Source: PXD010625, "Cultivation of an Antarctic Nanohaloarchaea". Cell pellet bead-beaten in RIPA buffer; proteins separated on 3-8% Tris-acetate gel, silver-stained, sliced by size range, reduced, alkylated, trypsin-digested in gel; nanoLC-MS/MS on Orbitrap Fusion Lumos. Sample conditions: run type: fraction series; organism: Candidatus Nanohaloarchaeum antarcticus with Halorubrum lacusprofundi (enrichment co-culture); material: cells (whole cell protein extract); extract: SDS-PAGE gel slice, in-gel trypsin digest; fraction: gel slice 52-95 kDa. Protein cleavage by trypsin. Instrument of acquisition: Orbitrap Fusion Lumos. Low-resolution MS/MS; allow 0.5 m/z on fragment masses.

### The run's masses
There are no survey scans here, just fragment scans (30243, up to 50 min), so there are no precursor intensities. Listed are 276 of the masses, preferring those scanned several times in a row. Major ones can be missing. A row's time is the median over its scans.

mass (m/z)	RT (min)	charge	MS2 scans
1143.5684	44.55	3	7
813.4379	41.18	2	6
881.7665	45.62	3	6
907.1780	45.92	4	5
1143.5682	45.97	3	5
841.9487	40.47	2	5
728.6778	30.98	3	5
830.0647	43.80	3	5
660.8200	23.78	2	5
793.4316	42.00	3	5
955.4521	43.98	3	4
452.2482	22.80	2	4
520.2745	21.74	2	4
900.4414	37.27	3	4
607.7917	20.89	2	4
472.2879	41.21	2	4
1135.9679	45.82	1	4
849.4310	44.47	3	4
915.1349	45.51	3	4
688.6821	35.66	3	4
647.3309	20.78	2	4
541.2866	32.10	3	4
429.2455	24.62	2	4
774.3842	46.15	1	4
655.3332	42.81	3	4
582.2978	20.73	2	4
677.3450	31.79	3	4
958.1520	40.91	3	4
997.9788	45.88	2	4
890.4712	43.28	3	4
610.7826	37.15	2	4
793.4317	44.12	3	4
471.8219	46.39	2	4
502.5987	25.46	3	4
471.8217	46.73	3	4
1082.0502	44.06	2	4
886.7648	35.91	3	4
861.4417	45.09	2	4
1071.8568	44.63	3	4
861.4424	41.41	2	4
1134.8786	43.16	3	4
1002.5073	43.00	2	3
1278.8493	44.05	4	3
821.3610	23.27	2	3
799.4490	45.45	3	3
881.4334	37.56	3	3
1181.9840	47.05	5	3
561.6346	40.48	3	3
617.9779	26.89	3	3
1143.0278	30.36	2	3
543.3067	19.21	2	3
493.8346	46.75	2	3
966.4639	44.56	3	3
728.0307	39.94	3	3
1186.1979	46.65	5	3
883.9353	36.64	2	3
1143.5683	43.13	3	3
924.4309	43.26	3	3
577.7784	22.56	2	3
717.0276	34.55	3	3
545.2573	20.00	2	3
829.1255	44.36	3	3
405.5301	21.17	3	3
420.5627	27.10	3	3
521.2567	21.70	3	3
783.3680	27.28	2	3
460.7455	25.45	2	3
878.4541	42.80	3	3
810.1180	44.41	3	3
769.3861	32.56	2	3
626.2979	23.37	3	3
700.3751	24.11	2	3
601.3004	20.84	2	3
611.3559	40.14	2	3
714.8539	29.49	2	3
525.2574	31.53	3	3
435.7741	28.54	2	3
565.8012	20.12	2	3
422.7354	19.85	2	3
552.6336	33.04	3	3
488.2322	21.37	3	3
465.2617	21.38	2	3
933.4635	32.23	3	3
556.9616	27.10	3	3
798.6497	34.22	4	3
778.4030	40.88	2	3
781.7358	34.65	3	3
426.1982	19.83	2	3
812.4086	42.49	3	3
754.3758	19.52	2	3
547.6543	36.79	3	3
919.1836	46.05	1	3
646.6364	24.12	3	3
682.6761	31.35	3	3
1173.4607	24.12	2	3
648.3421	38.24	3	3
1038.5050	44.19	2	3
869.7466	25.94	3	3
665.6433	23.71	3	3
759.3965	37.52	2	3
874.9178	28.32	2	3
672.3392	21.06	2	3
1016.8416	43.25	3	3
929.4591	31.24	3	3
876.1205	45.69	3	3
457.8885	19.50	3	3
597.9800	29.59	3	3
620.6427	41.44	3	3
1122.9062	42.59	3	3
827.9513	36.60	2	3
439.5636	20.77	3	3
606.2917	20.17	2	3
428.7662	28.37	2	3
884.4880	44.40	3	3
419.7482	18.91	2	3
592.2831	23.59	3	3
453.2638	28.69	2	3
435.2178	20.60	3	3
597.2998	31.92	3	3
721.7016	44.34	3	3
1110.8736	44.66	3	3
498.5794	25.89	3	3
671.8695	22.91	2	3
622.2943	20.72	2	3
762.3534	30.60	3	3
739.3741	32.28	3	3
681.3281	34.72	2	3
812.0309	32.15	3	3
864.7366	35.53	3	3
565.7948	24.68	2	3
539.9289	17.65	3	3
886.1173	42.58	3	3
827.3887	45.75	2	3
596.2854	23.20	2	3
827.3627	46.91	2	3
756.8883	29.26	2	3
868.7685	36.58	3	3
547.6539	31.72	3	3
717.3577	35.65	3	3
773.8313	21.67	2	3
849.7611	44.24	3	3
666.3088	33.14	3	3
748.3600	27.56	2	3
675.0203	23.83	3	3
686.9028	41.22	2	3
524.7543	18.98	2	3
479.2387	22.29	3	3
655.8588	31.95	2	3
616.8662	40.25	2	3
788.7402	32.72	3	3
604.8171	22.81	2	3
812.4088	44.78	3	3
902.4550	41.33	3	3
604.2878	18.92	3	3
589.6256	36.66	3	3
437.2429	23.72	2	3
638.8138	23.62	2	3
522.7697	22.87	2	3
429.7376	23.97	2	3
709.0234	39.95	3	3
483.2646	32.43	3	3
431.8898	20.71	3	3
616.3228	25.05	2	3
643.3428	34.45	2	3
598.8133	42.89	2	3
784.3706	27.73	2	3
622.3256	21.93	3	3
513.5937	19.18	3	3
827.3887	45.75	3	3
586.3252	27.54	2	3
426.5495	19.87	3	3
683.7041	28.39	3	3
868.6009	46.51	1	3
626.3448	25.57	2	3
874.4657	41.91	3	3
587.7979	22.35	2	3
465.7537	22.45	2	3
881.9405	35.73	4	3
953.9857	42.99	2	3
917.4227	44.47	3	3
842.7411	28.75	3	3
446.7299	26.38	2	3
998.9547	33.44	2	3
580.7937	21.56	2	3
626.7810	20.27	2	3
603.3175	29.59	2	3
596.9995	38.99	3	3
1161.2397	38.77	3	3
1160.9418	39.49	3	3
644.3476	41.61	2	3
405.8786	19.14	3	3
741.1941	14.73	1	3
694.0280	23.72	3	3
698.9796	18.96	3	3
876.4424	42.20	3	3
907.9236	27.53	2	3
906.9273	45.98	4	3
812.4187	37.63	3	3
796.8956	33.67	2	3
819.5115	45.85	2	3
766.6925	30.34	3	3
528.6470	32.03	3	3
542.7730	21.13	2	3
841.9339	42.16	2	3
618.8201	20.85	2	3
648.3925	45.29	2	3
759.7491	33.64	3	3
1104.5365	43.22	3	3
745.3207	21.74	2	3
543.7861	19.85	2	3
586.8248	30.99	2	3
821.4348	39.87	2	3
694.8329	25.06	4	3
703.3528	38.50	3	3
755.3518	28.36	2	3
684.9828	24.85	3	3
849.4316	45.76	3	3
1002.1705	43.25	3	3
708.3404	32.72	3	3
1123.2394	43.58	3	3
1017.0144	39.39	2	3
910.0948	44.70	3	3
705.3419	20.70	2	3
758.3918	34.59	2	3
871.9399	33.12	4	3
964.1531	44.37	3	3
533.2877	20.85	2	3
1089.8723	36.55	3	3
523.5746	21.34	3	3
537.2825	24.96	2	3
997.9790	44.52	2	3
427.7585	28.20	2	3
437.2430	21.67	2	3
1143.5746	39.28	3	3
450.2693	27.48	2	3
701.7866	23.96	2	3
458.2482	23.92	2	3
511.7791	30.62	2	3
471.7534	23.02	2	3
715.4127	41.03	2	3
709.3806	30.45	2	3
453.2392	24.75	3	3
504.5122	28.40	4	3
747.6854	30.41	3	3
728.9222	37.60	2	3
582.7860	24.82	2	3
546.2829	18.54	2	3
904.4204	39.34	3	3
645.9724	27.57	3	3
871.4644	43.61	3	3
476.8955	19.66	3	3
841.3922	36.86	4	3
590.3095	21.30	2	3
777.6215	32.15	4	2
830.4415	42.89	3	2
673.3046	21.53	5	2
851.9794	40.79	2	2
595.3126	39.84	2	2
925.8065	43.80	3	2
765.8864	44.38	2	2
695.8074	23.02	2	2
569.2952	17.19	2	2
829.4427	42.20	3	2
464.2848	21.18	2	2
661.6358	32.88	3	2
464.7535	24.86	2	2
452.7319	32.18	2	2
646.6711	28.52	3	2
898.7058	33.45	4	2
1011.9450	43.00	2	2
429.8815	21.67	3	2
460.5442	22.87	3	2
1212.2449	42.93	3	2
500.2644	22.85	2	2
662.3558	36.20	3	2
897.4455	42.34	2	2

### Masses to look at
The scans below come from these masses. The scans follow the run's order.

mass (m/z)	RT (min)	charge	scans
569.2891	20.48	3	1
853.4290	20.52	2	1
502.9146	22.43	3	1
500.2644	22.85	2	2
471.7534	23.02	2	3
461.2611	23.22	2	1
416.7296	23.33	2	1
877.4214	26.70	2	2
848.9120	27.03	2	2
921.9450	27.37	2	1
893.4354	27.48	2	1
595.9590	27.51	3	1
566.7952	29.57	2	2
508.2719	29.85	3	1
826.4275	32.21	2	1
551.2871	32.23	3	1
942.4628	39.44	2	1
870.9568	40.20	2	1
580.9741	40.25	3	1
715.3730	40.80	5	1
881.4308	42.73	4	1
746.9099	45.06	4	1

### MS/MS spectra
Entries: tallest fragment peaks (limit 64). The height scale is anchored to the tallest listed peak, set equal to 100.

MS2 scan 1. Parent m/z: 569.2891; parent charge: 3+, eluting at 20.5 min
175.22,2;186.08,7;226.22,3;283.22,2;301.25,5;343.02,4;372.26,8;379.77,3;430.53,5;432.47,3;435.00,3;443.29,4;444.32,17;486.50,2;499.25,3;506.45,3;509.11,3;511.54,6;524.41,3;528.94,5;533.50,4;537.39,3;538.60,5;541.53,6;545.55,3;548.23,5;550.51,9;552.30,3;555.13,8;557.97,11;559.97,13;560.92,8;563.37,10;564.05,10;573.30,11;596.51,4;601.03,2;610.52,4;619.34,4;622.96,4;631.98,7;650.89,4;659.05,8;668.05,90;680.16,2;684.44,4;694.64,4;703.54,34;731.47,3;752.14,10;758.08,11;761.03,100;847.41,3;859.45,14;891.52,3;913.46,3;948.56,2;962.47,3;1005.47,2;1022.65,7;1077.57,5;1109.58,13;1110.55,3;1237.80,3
Assignments: 175.22: y1 | 444.32: y4 | 573.30: y5 | 379.77: y7++ | 859.45: y8 | 1022.65: y9 | 1109.58: y10 | 619.34: y11++ | 668.05: y12++ | 703.54: y13++ | 761.03: y14++ | 550.51: y15+++ | 186.08: b2 | 301.25: b3 | 372.26: b4 | 847.41: b8 | 948.56: b9 | 1005.47: b10 | 631.98: b12++ | 659.05: y12-H2O++ | 752.14: y14-H2O++ | 283.22: b3-H2O | 563.37: precursor-H2O+++ | 1110.55: y10 isotope
Top candidate: GKDAPQSYTGKEPATR - 99%

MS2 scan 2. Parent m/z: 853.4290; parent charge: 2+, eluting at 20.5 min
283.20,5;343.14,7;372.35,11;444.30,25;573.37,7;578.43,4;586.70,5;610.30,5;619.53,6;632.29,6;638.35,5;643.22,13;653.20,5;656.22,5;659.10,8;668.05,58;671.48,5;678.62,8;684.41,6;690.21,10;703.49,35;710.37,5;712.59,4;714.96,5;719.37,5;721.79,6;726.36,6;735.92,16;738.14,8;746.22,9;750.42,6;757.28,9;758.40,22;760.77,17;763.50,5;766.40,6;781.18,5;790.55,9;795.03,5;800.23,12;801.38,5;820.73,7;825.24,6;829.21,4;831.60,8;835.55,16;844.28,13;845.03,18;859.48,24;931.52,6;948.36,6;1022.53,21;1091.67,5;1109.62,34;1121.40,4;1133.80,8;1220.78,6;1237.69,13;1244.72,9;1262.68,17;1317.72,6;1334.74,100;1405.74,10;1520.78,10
The same neutral mass as scan 1, at another charge and at about the same time. Shared peaks include that scan's y5, y8, y9, y10, y11++, y12++, y13++ and y14++.
Assignments: 444.30: y4 | 573.37: y5 | 758.40: y7 | 859.48: y8 | 1022.53: y9 | 1109.62: y10 | 1237.69: y11 | 619.53: y11++ | 1334.74: y12 | 668.05: y12++ | 1405.74: y13 | 703.49: y13++ | 1520.78: y14 | 760.77: y14++ | 372.35: b4 | 948.36: b9 | 1133.80: b11 | 1262.68: b12 | 766.40: b15++ | 1091.67: y10-H2O | 610.30: y11-H2O++ | 1317.72: y12-NH3 | 283.20: b3-H2O | 931.52: b9-NH3 | 1244.72: b12-H2O | 844.28: precursor-H2O++
Top candidate: GKDAPQSYTGKEPATR - 99%

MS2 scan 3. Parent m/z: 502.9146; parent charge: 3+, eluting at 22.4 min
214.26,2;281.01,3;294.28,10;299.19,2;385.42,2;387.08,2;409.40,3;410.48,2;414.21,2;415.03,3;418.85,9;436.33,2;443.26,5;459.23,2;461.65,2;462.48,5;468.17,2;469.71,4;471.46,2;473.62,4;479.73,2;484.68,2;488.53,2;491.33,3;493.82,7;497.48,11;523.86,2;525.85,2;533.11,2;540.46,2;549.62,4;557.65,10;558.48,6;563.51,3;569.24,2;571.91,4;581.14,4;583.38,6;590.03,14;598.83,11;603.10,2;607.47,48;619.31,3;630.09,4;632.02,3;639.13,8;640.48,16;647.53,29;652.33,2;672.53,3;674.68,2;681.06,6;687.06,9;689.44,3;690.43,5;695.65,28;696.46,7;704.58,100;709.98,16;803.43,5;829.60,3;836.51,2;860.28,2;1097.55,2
Assignments: 294.28: y2 | 409.40: y3 | 836.51: y6 | 418.85: y6++ | 590.03: y9++ | 647.53: y10++ | 704.58: y11++ | 607.47: b10++ | 681.06: b11++ | 695.65: y11-H2O++ or y11-NH3++
Top candidate: VNDLNDRRDDFK - 99%

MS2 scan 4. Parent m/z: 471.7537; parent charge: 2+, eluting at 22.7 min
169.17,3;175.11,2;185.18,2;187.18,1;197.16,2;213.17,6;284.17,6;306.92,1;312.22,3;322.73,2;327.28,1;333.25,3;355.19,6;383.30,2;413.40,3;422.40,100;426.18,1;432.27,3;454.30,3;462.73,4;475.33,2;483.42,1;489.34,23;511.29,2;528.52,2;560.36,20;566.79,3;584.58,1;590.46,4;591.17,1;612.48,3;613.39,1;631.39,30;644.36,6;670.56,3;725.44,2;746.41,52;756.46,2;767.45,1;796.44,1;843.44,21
Assignments: 333.25: y3 | 432.27: y4 | 489.34: y5 | 560.36: y6 | 631.39: y7 | 746.41: y8 | 843.44: y9 | 422.40: y9++ | 197.16: b2 | 312.22: b3 | 383.30: b4 | 454.30: b5 | 511.29: b6 | 169.17: a2 | 284.17: a3 | 355.19: a4
Top candidate: VPDAAGVSAR - 99%

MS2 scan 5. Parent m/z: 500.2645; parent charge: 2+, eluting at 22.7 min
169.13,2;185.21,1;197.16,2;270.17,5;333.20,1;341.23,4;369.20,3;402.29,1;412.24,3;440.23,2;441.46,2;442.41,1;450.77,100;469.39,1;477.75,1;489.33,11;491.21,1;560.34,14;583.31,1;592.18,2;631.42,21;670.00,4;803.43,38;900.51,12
Against scan 4, this peptide measures about 57.02 Da heavier. Shared peaks include that scan's b2, y3, y5, y6 and y7. Shifted by that mass, divided by the ion's charge: scan 4's b3 to 369.20, b4 to 440.23, y8 to 803.43, y9 to 900.51, y9++ to 450.77.
Assignments: 333.20: y3 | 489.33: y5 | 560.34: y6 | 631.42: y7 | 803.43: y8 | 900.51: y9 | 450.77: y9++ | 197.16: b2 | 369.20: b3 | 440.23: b4 | 169.13: a2 | 341.23: a3 | 412.24: a4
Top candidate: VPD[Carbamidomethyl]AAGVSAR - 90%

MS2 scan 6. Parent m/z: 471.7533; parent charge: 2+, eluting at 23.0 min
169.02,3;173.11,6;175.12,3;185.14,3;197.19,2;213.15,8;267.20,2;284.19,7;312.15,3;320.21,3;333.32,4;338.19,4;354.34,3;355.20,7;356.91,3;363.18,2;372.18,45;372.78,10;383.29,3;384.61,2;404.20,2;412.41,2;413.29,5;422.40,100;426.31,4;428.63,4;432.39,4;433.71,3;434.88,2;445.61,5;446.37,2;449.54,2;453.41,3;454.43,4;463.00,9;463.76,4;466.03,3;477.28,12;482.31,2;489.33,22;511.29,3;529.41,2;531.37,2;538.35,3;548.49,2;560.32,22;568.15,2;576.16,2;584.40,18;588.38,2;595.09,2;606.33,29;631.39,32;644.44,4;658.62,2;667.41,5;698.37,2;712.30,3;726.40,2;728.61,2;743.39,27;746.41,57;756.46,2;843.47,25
Same precursor as scan 4 and at about the same time. Recurring here: that scan's y3, y4, y5, y6, y7, y8, y9 and y9++.
Assignments: 175.12: y1 | 333.32: y3 | 432.39: y4 | 489.33: y5 | 560.32: y6 | 631.39: y7 | 746.41: y8 | 843.47: y9 | 422.40: y9++ | 197.19: b2 | 312.15: b3 | 383.29: b4 | 511.29: b6 | 284.19: a3 | 355.20: a4 | 426.31: a5 | 463.00: precursor-H2O++
Top candidate: VPDAAGVSAR - 99%

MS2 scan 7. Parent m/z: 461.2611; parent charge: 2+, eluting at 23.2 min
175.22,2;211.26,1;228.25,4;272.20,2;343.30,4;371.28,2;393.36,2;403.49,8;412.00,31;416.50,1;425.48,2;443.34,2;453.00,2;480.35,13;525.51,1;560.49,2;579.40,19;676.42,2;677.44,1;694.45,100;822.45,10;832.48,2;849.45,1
Assignments: 175.22: y1 | 393.36: y3 | 480.35: y4 | 579.40: y5 | 694.45: y6 | 822.45: y7 | 412.00: y7++ | 343.30: b3 | 211.26: b2-NH3 | 425.48: b4-NH3
Top candidate: VKDVSFAR - 99%

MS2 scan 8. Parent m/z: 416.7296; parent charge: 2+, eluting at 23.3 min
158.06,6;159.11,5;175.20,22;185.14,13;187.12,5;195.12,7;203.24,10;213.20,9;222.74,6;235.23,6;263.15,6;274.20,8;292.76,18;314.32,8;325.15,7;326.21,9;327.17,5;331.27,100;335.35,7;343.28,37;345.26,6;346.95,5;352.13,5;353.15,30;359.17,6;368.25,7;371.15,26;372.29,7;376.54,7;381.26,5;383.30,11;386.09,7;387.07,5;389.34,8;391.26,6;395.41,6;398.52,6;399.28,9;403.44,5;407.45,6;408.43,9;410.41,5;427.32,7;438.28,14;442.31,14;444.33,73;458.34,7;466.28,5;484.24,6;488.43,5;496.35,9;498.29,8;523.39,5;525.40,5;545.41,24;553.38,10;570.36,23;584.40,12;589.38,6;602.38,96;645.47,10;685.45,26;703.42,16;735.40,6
Assignments: 175.20: y1 | 274.20: y2 | 331.27: y3 | 444.33: y4 | 545.41: y5 | 602.38: y6 | 703.42: y7 | 389.34: b4 | 314.32: y3-NH3 | 427.32: y4-NH3 | 584.40: y6-H2O | 685.45: y7-H2O | 343.28: y7-H2O++ | 213.20: b2-H2O | 371.15: b4-H2O | 484.24: b5-H2O | 203.24: a2 | 372.29: b4-H2O isotope
Top candidate: ETGTLGVR - 99%

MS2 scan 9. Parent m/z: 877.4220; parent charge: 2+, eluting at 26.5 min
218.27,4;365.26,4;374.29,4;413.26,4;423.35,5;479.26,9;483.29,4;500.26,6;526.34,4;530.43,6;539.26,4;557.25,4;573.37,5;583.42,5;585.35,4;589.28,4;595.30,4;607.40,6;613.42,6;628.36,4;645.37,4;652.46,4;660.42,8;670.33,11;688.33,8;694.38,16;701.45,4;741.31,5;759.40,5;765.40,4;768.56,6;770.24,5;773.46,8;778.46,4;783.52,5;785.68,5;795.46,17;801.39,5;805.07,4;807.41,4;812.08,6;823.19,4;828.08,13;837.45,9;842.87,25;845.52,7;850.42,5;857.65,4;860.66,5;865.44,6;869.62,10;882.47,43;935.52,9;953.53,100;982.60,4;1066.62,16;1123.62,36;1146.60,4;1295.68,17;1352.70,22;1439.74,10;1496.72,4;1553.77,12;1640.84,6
Assignments: 218.27: y2 | 365.26: y3 | 479.26: y4 | 607.40: y5 | 694.38: y6 | 795.46: y7 | 882.47: y8 | 953.53: y9 | 1066.62: y10 | 1123.62: y11 | 1295.68: y12 | 1352.70: y13 | 1439.74: y14 | 1496.72: y15 | 1553.77: y16 | 1640.84: y17 | 688.33: b8 | 801.39: b9 | 589.28: y5-H2O | 778.46: y7-NH3 | 865.44: y8-NH3 | 935.52: y9-H2O | 613.42: b7-H2O | 670.33: b8-H2O | 783.52: b9-H2O | 374.29: a5 | 660.42: a8 | 773.46: a9
Top candidate: ISGGSGD[Carbamidomethyl]GIASTSQNFAK - 90%

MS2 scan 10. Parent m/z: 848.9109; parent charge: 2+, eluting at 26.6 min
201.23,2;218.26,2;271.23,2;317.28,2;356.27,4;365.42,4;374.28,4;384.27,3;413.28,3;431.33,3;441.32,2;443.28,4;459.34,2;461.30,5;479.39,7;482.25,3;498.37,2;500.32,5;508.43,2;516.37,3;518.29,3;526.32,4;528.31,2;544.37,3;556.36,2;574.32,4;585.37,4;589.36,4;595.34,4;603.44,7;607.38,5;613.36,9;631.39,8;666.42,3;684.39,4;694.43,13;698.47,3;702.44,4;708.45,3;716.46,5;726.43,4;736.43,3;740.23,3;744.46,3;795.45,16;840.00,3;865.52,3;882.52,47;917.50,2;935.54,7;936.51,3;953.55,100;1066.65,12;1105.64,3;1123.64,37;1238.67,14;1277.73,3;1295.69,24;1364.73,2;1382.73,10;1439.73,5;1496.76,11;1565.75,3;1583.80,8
Relative to scan 9, the neutral mass is about 57.02 Da lighter. Shared peaks include scan 9's y4, y5, y6, y7, y8, y9, y10 and y11. Moved by the same mass: scan 9's b8 to 631.39, b9 to 744.46, y12 to 1238.67, y13 to 1295.69, y14 to 1382.73.
Assignments: 218.26: y2 | 365.42: y3 | 479.39: y4 | 607.38: y5 | 694.43: y6 | 795.45: y7 | 882.52: y8 | 953.55: y9 | 1066.65: y10 | 1123.64: y11 | 1238.67: y12 | 1295.69: y13 | 1382.73: y14 | 1439.73: y15 | 1496.76: y16 | 1583.80: y17 | 459.34: b6 | 574.32: b7 | 631.39: b8 | 744.46: b9 | 461.30: y4-H2O | 589.36: y5-H2O | 865.52: y8-NH3 | 935.54: y9-H2O | 1105.64: y11-H2O | 1277.73: y13-H2O | 1364.73: y14-H2O | 1565.75: y17-H2O | 384.27: b5-H2O | 441.32: b6-H2O | 556.36: b7-H2O | 613.36: b8-H2O | 726.43: b9-H2O | 374.28: a5 | 431.33: a6 | 603.44: a8 | 716.46: a9 | 840.00: precursor-H2O++
Top candidate: ISGGSGDGIASTSQNFAK - 99%

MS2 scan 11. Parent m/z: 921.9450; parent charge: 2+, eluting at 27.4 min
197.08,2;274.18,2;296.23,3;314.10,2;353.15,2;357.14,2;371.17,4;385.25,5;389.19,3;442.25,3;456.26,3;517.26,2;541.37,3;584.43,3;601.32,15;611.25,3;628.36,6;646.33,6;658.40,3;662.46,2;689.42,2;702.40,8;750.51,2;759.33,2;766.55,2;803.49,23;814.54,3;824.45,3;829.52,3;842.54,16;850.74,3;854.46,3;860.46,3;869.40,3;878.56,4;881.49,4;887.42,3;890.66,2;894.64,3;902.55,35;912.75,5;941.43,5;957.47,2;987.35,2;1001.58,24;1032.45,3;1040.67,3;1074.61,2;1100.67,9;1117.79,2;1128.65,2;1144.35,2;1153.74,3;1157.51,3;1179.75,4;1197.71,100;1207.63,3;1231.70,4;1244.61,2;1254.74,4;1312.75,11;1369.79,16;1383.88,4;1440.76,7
Assignments: 601.32: y6 | 702.40: y7 | 803.49: y8 | 902.55: y9 | 1001.58: y10 | 1100.67: y11 | 1197.71: y12 | 1312.75: y13 | 1383.88: y14 | 274.18: b2 | 389.19: b3 | 646.33: b6 | 842.54: b8 | 941.43: b9 | 1040.67: b10 | 584.43: y6-NH3 | 1179.75: y12-H2O | 371.17: b3-H2O | 442.25: b4-H2O | 628.36: b6-H2O | 824.45: b8-H2O
Top candidate: [Carbamidomethyl]-ESDAADPVVVTTPNASGR - 35%; else E[Carbamidomethyl]SDAADPVVVTTPNASGR - 20%; else ESDAAD[Carbamidomethyl]PVVVTTPNASGR - 10%; else ESD[Carbamidomethyl]AADPVVVTTPNASGR - 5%
Too few site-determining ions to place the modification firmly.

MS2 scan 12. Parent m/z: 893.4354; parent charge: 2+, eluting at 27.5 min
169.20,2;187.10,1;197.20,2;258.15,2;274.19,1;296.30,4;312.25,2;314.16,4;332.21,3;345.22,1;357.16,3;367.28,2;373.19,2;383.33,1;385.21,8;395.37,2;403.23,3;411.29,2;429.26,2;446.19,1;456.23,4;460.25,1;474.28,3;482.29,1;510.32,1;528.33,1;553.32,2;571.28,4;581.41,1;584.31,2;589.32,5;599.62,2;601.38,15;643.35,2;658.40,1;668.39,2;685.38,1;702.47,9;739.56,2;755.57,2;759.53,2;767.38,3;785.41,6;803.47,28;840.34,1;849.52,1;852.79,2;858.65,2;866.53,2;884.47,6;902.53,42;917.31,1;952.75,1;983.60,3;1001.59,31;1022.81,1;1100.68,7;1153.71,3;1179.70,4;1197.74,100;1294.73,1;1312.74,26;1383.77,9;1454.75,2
Assignments: 601.38: y6 | 702.47: y7 | 803.47: y8 | 902.53: y9 | 1001.59: y10 | 1100.68: y11 | 1197.74: y12 | 599.62: y12++ | 1312.74: y13 | 1383.77: y14 | 332.21: b3 | 403.23: b4 | 474.28: b5 | 589.32: b6 | 785.41: b8 | 584.31: y6-NH3 | 1179.70: y12-H2O | 314.16: b3-H2O | 385.21: b4-H2O | 456.23: b5-H2O | 571.28: b6-H2O | 767.38: b8-H2O
Top candidate: ESDAADPVVVTTPNASGR - 99%

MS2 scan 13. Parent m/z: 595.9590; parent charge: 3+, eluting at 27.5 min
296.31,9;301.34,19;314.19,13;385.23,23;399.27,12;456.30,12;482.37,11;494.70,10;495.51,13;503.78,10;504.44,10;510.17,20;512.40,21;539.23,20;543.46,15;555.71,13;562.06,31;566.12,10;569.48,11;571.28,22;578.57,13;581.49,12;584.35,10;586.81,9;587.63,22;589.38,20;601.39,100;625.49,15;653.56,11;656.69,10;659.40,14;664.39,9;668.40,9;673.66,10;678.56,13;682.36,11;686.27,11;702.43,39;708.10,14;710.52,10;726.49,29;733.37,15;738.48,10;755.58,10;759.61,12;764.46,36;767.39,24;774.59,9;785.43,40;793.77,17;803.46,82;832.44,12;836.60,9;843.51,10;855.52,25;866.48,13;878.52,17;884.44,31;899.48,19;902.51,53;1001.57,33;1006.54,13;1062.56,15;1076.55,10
The same neutral mass as scan 12, in a different charge state and at about the same time. Shared peaks include scan 12's y6, y7, y8, y9 and y10.
Assignments: 504.44: y5 | 601.39: y6 | 702.43: y7 | 803.46: y8 | 902.51: y9 | 1001.57: y10 | 686.27: b7 | 884.44: b9 | 314.19: b3-H2O | 385.23: b4-H2O | 571.28: b6-H2O | 767.39: b8-H2O | 866.48: b9-H2O | 584.35: y6-NH3 or b12-H2O++ | 785.43: b8 or y16++
Top candidate: ESDAADPVVVTTPNASGR - 99%

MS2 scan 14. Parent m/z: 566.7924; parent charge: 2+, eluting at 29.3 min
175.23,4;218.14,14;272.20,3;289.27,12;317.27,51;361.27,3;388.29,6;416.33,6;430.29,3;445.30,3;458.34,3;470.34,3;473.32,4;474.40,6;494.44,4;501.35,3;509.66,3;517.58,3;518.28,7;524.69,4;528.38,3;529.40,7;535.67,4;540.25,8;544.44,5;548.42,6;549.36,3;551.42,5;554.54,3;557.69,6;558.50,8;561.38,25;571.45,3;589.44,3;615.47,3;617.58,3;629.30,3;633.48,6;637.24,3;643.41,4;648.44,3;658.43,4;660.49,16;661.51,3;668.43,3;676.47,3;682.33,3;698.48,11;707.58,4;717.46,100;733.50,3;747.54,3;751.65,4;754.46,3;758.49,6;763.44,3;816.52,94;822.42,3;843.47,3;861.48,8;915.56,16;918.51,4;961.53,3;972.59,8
Assignments: 175.23: y1 | 361.27: y3 | 474.40: y4 | 561.38: y5 | 660.49: y6 | 717.46: y7 | 816.52: y8 | 915.56: y9 | 972.59: y10 | 218.14: b2 | 317.27: b3 | 416.33: b4 | 473.32: b5 | 843.47: b9 | 643.41: y6-NH3 | 754.46: b8-H2O | 289.27: a3 | 388.29: a4 | 445.30: a5 | 661.51: y6 isotope
Top candidate: C[Carbamidomethyl]GVVGVSLADR - 99%

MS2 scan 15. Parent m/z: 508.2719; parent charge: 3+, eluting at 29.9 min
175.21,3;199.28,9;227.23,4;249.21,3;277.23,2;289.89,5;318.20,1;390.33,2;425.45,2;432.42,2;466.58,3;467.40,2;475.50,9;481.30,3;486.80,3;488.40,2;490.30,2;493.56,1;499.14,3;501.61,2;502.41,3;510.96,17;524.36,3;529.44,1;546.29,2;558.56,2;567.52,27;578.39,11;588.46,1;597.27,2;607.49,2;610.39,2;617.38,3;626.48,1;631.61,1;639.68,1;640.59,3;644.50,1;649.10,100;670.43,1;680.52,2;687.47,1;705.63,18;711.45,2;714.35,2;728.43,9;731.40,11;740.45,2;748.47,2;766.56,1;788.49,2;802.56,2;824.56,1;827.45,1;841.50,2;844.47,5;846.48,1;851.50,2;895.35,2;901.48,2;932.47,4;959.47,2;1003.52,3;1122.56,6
Assignments: 175.21: y1 | 475.50: y7++ | 510.96: y8++ | 567.52: y9++ | 649.10: y10++ | 705.63: y11++ | 227.23: b2 | 390.33: b3 | 617.38: b10++ | 932.47: y7-NH3 | 1003.52: y8-NH3 | 199.28: a2
Top candidate: LLYLAPNERYDR - 99%

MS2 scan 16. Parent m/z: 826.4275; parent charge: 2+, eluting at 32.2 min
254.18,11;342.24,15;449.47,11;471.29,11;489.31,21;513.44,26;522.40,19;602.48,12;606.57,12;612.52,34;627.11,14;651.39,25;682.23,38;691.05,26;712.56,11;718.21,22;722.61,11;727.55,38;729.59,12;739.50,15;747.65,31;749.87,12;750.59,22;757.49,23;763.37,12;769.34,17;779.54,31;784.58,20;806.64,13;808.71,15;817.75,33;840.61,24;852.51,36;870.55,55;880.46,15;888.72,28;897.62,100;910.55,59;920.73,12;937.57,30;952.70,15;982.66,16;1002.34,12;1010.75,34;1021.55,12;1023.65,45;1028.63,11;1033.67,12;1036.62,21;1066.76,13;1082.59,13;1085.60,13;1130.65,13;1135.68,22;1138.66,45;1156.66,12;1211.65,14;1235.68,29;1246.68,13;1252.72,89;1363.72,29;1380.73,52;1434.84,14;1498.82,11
Assignments: 522.40: y4 | 651.39: y5 | 779.54: y6 | 910.55: y7 | 1023.65: y8 | 1138.66: y9 | 1252.72: y10 | 627.11: y10++ | 1380.73: y11 | 691.05: y11++ | 747.65: y12++ | 1130.65: b10 | 342.24: y3-NH3 | 1235.68: y10-NH3 | 1363.72: y11-NH3 | 254.18: b3-H2O | 817.75: precursor-H2O++
Top candidate: GTIQNDIMKEYIAR - 99%

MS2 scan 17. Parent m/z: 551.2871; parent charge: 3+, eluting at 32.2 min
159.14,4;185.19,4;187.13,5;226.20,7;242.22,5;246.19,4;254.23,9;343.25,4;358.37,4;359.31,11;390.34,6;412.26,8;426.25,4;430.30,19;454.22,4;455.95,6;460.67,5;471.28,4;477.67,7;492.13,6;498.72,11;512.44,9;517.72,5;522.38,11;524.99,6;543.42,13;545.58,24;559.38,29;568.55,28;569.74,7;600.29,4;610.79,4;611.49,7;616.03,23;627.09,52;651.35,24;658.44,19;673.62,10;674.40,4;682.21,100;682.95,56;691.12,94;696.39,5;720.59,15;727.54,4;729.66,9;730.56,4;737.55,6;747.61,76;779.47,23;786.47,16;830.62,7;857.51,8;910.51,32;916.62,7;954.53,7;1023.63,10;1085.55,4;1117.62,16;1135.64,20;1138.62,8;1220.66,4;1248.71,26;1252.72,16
The same neutral mass as scan 16, in a different charge state and at about the same time. Shared peaks include scan 16's y6, y7, y8, y9, y10, y10++, y11++ and y12++.
Assignments: 246.19: y2 | 359.31: y3 | 522.38: y4 | 651.35: y5 | 779.47: y6 | 390.34: y6++ | 910.51: y7 | 455.95: y7++ | 1023.63: y8 | 512.44: y8++ | 1138.62: y9 | 1252.72: y10 | 627.09: y10++ | 691.12: y11++ | 747.61: y12++ | 498.72: y12+++ | 159.14: b2 | 254.23: b3-H2O | 545.58: precursor-H2O+++
Top candidate: GTIQNDIMKEYIAR - 99%

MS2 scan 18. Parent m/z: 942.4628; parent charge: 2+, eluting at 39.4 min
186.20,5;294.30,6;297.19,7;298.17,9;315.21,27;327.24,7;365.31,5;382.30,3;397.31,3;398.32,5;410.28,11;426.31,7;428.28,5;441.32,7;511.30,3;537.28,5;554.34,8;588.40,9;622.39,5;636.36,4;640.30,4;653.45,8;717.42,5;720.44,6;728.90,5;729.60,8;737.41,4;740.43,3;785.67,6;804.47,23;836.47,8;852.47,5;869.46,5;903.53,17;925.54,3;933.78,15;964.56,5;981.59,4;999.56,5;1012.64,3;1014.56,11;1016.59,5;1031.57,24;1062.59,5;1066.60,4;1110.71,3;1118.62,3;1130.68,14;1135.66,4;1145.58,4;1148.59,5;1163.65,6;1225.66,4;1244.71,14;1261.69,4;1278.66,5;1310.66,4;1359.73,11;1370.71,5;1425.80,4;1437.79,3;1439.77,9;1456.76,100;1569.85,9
Assignments: no assignments
Top candidate: not identified

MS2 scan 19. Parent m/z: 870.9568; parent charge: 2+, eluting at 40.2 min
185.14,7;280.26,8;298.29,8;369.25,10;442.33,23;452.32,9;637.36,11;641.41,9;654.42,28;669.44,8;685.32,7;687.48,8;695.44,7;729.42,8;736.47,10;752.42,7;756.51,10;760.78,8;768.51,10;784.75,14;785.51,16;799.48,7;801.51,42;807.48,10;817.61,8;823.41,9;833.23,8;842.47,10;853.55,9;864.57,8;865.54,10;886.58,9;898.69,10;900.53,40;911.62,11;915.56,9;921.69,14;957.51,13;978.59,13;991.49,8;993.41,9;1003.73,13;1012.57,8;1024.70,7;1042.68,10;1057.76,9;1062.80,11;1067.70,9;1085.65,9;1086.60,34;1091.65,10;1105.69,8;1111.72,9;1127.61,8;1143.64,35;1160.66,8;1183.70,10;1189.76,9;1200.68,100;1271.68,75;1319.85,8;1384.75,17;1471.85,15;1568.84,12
Assignments: 442.33: y4 | 654.42: y6 | 801.51: y7 | 900.53: y8 | 1086.60: y9 | 1143.64: y10 | 1200.68: y11 | 1271.68: y12 | 1384.75: y13 | 1471.85: y14 | 736.47: y14++ | 1568.84: y15 | 1183.70: y11-NH3 | 452.32: b5-H2O | 823.41: b9-H2O | 637.36: b8-H2O or y6-NH3
Top candidate: TAPSLAGGWVFPDLGPR - 99%

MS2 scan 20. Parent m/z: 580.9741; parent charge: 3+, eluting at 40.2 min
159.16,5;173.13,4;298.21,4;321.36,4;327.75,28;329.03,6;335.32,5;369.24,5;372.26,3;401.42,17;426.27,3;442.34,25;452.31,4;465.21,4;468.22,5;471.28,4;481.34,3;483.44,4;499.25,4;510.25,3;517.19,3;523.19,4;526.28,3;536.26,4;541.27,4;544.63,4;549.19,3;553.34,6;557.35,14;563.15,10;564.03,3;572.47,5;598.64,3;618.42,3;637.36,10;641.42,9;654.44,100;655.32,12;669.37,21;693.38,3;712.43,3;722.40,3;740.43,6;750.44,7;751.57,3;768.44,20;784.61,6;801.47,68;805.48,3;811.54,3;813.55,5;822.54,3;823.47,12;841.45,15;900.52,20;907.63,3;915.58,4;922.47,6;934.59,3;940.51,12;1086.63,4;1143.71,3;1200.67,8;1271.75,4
The same neutral mass as scan 19, at another charge and at about the same time. Recurring here: that scan's y4, y6, y7, y8, y9, y10, y11 and y12.
Assignments: 442.34: y4 | 557.35: y5 | 654.44: y6 | 327.75: y6++ | 801.47: y7 | 401.42: y7++ | 900.52: y8 | 1086.63: y9 | 1143.71: y10 | 572.47: y10++ | 1200.67: y11 | 1271.75: y12 | 173.13: b2 | 541.27: b6 | 841.45: b9 | 940.51: b10 | 452.31: b5-H2O | 823.47: b9-H2O | 922.47: b10-H2O | 641.42: b13-H2O++ | 637.36: y6-NH3 or b8-H2O | 159.16: immonium W
Top candidate: TAPSLAGGWVFPDLGPR - 99%

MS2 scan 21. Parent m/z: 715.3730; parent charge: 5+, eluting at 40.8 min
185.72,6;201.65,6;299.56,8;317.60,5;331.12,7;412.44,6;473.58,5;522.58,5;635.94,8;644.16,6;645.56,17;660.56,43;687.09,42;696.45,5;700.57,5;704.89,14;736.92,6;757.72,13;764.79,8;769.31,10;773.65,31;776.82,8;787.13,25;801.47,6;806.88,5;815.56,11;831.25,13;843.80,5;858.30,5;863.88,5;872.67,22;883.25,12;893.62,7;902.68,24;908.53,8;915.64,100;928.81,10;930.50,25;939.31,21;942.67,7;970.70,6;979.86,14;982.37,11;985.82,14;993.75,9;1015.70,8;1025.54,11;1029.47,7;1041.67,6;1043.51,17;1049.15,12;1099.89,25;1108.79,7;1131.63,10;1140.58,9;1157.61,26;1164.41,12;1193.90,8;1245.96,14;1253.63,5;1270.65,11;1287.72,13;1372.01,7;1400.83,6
Assignments: no assignments
Top candidate: none found

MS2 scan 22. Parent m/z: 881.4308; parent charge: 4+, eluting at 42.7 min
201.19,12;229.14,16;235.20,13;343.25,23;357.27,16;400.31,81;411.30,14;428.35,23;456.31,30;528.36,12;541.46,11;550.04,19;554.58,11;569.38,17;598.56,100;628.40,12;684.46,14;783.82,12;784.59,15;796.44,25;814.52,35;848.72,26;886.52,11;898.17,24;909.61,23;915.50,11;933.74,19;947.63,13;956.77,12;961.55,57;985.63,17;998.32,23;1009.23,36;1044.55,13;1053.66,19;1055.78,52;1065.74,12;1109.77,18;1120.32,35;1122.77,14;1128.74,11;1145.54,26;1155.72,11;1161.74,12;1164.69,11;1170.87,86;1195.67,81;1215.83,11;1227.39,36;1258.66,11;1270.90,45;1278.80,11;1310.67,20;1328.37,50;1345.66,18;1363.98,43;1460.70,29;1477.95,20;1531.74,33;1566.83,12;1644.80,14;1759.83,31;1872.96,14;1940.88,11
Assignments: 400.31: y3 | 628.40: y5 | 814.52: y6 | 961.55: y7 | 550.04: y8++ | 1195.67: y9 | 598.56: y9++ | 1310.67: y10 | 1566.83: y13 | 848.72: y14++ | 933.74: y16++ | 998.32: y17++ | 1055.78: y18++ | 1120.32: y19++ | 1170.87: y20++ | 1227.39: y21++ | 1270.90: y22++ | 1328.37: y23++ | 1363.98: y24++ | 909.61: y24+++ | 1477.95: y26++ | 985.63: y26+++ | 343.25: b4 | 456.31: b5 | 569.38: b6 | 684.46: b7 | 1164.69: b23++ | 796.44: y6-H2O | 1161.74: y20-H2O++ | 428.35: a5 | 1155.72: a12 or b23-H2O++
Top candidate: AGVDLIDLADSLTEDEAVEGAKDPHFWLDPQR - 99%

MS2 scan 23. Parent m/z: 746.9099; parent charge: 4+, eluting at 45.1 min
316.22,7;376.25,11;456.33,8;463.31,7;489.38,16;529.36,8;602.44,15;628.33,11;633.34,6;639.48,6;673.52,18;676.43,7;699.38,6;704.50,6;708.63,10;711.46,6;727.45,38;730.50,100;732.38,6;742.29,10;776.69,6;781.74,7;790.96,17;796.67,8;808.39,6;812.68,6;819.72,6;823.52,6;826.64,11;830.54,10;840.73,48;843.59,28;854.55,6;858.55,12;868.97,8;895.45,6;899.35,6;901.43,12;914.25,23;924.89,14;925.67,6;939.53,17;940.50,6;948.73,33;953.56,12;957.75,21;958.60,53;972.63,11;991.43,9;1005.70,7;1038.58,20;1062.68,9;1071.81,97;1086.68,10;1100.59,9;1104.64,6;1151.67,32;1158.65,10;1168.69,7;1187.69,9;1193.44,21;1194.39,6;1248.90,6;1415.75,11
Assignments: 376.25: y4 | 489.38: y5 | 602.44: y6 | 673.52: y7 | 730.50: y8 | 843.59: y9 | 958.60: y10 | 1158.65: y12 | 456.33: b4 | 628.33: b6 | 727.45: b7 | 939.53: b9 | 1038.58: b10 | 1151.67: b11 | 790.96: b15++ | 840.73: b16++ | 914.25: b17++ | 957.75: b18++ | 1248.90: b24++ | 826.64: y9-NH3 | 948.73: b18-H2O++ | 1062.68: b20-H2O++ | 1071.81: b20++ or y11
Top candidate: KIVDGDVPDVIKDGEVFSLDLGALLAGTK - 99%

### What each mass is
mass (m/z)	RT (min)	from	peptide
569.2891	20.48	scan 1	GKDAPQSYTGKEPATR
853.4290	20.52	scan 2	GKDAPQSYTGKEPATR
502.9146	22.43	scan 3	VNDLNDRRDDFK
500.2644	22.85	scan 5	VPD[Carbamidomethyl]AAGVSAR
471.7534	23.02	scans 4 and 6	VPDAAGVSAR
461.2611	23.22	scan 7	VKDVSFAR
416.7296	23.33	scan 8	ETGTLGVR
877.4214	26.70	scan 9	ISGGSGD[Carbamidomethyl]GIASTSQNFAK
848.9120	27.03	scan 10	ISGGSGDGIASTSQNFAK
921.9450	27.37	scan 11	[Carbamidomethyl]-ESDAADPVVVTTPNASGR (only a guess)
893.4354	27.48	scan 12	ESDAADPVVVTTPNASGR
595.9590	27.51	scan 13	ESDAADPVVVTTPNASGR
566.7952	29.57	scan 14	C[Carbamidomethyl]GVVGVSLADR
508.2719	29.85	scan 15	LLYLAPNERYDR
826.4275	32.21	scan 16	GTIQNDIMKEYIAR
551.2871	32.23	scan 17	GTIQNDIMKEYIAR
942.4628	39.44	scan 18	unknown
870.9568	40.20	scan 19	TAPSLAGGWVFPDLGPR
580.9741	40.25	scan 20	TAPSLAGGWVFPDLGPR
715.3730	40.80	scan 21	unknown
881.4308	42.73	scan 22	AGVDLIDLADSLTEDEAVEGAKDPHFWLDPQR
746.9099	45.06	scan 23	KIVDGDVPDVIKDGEVFSLDLGALLAGTK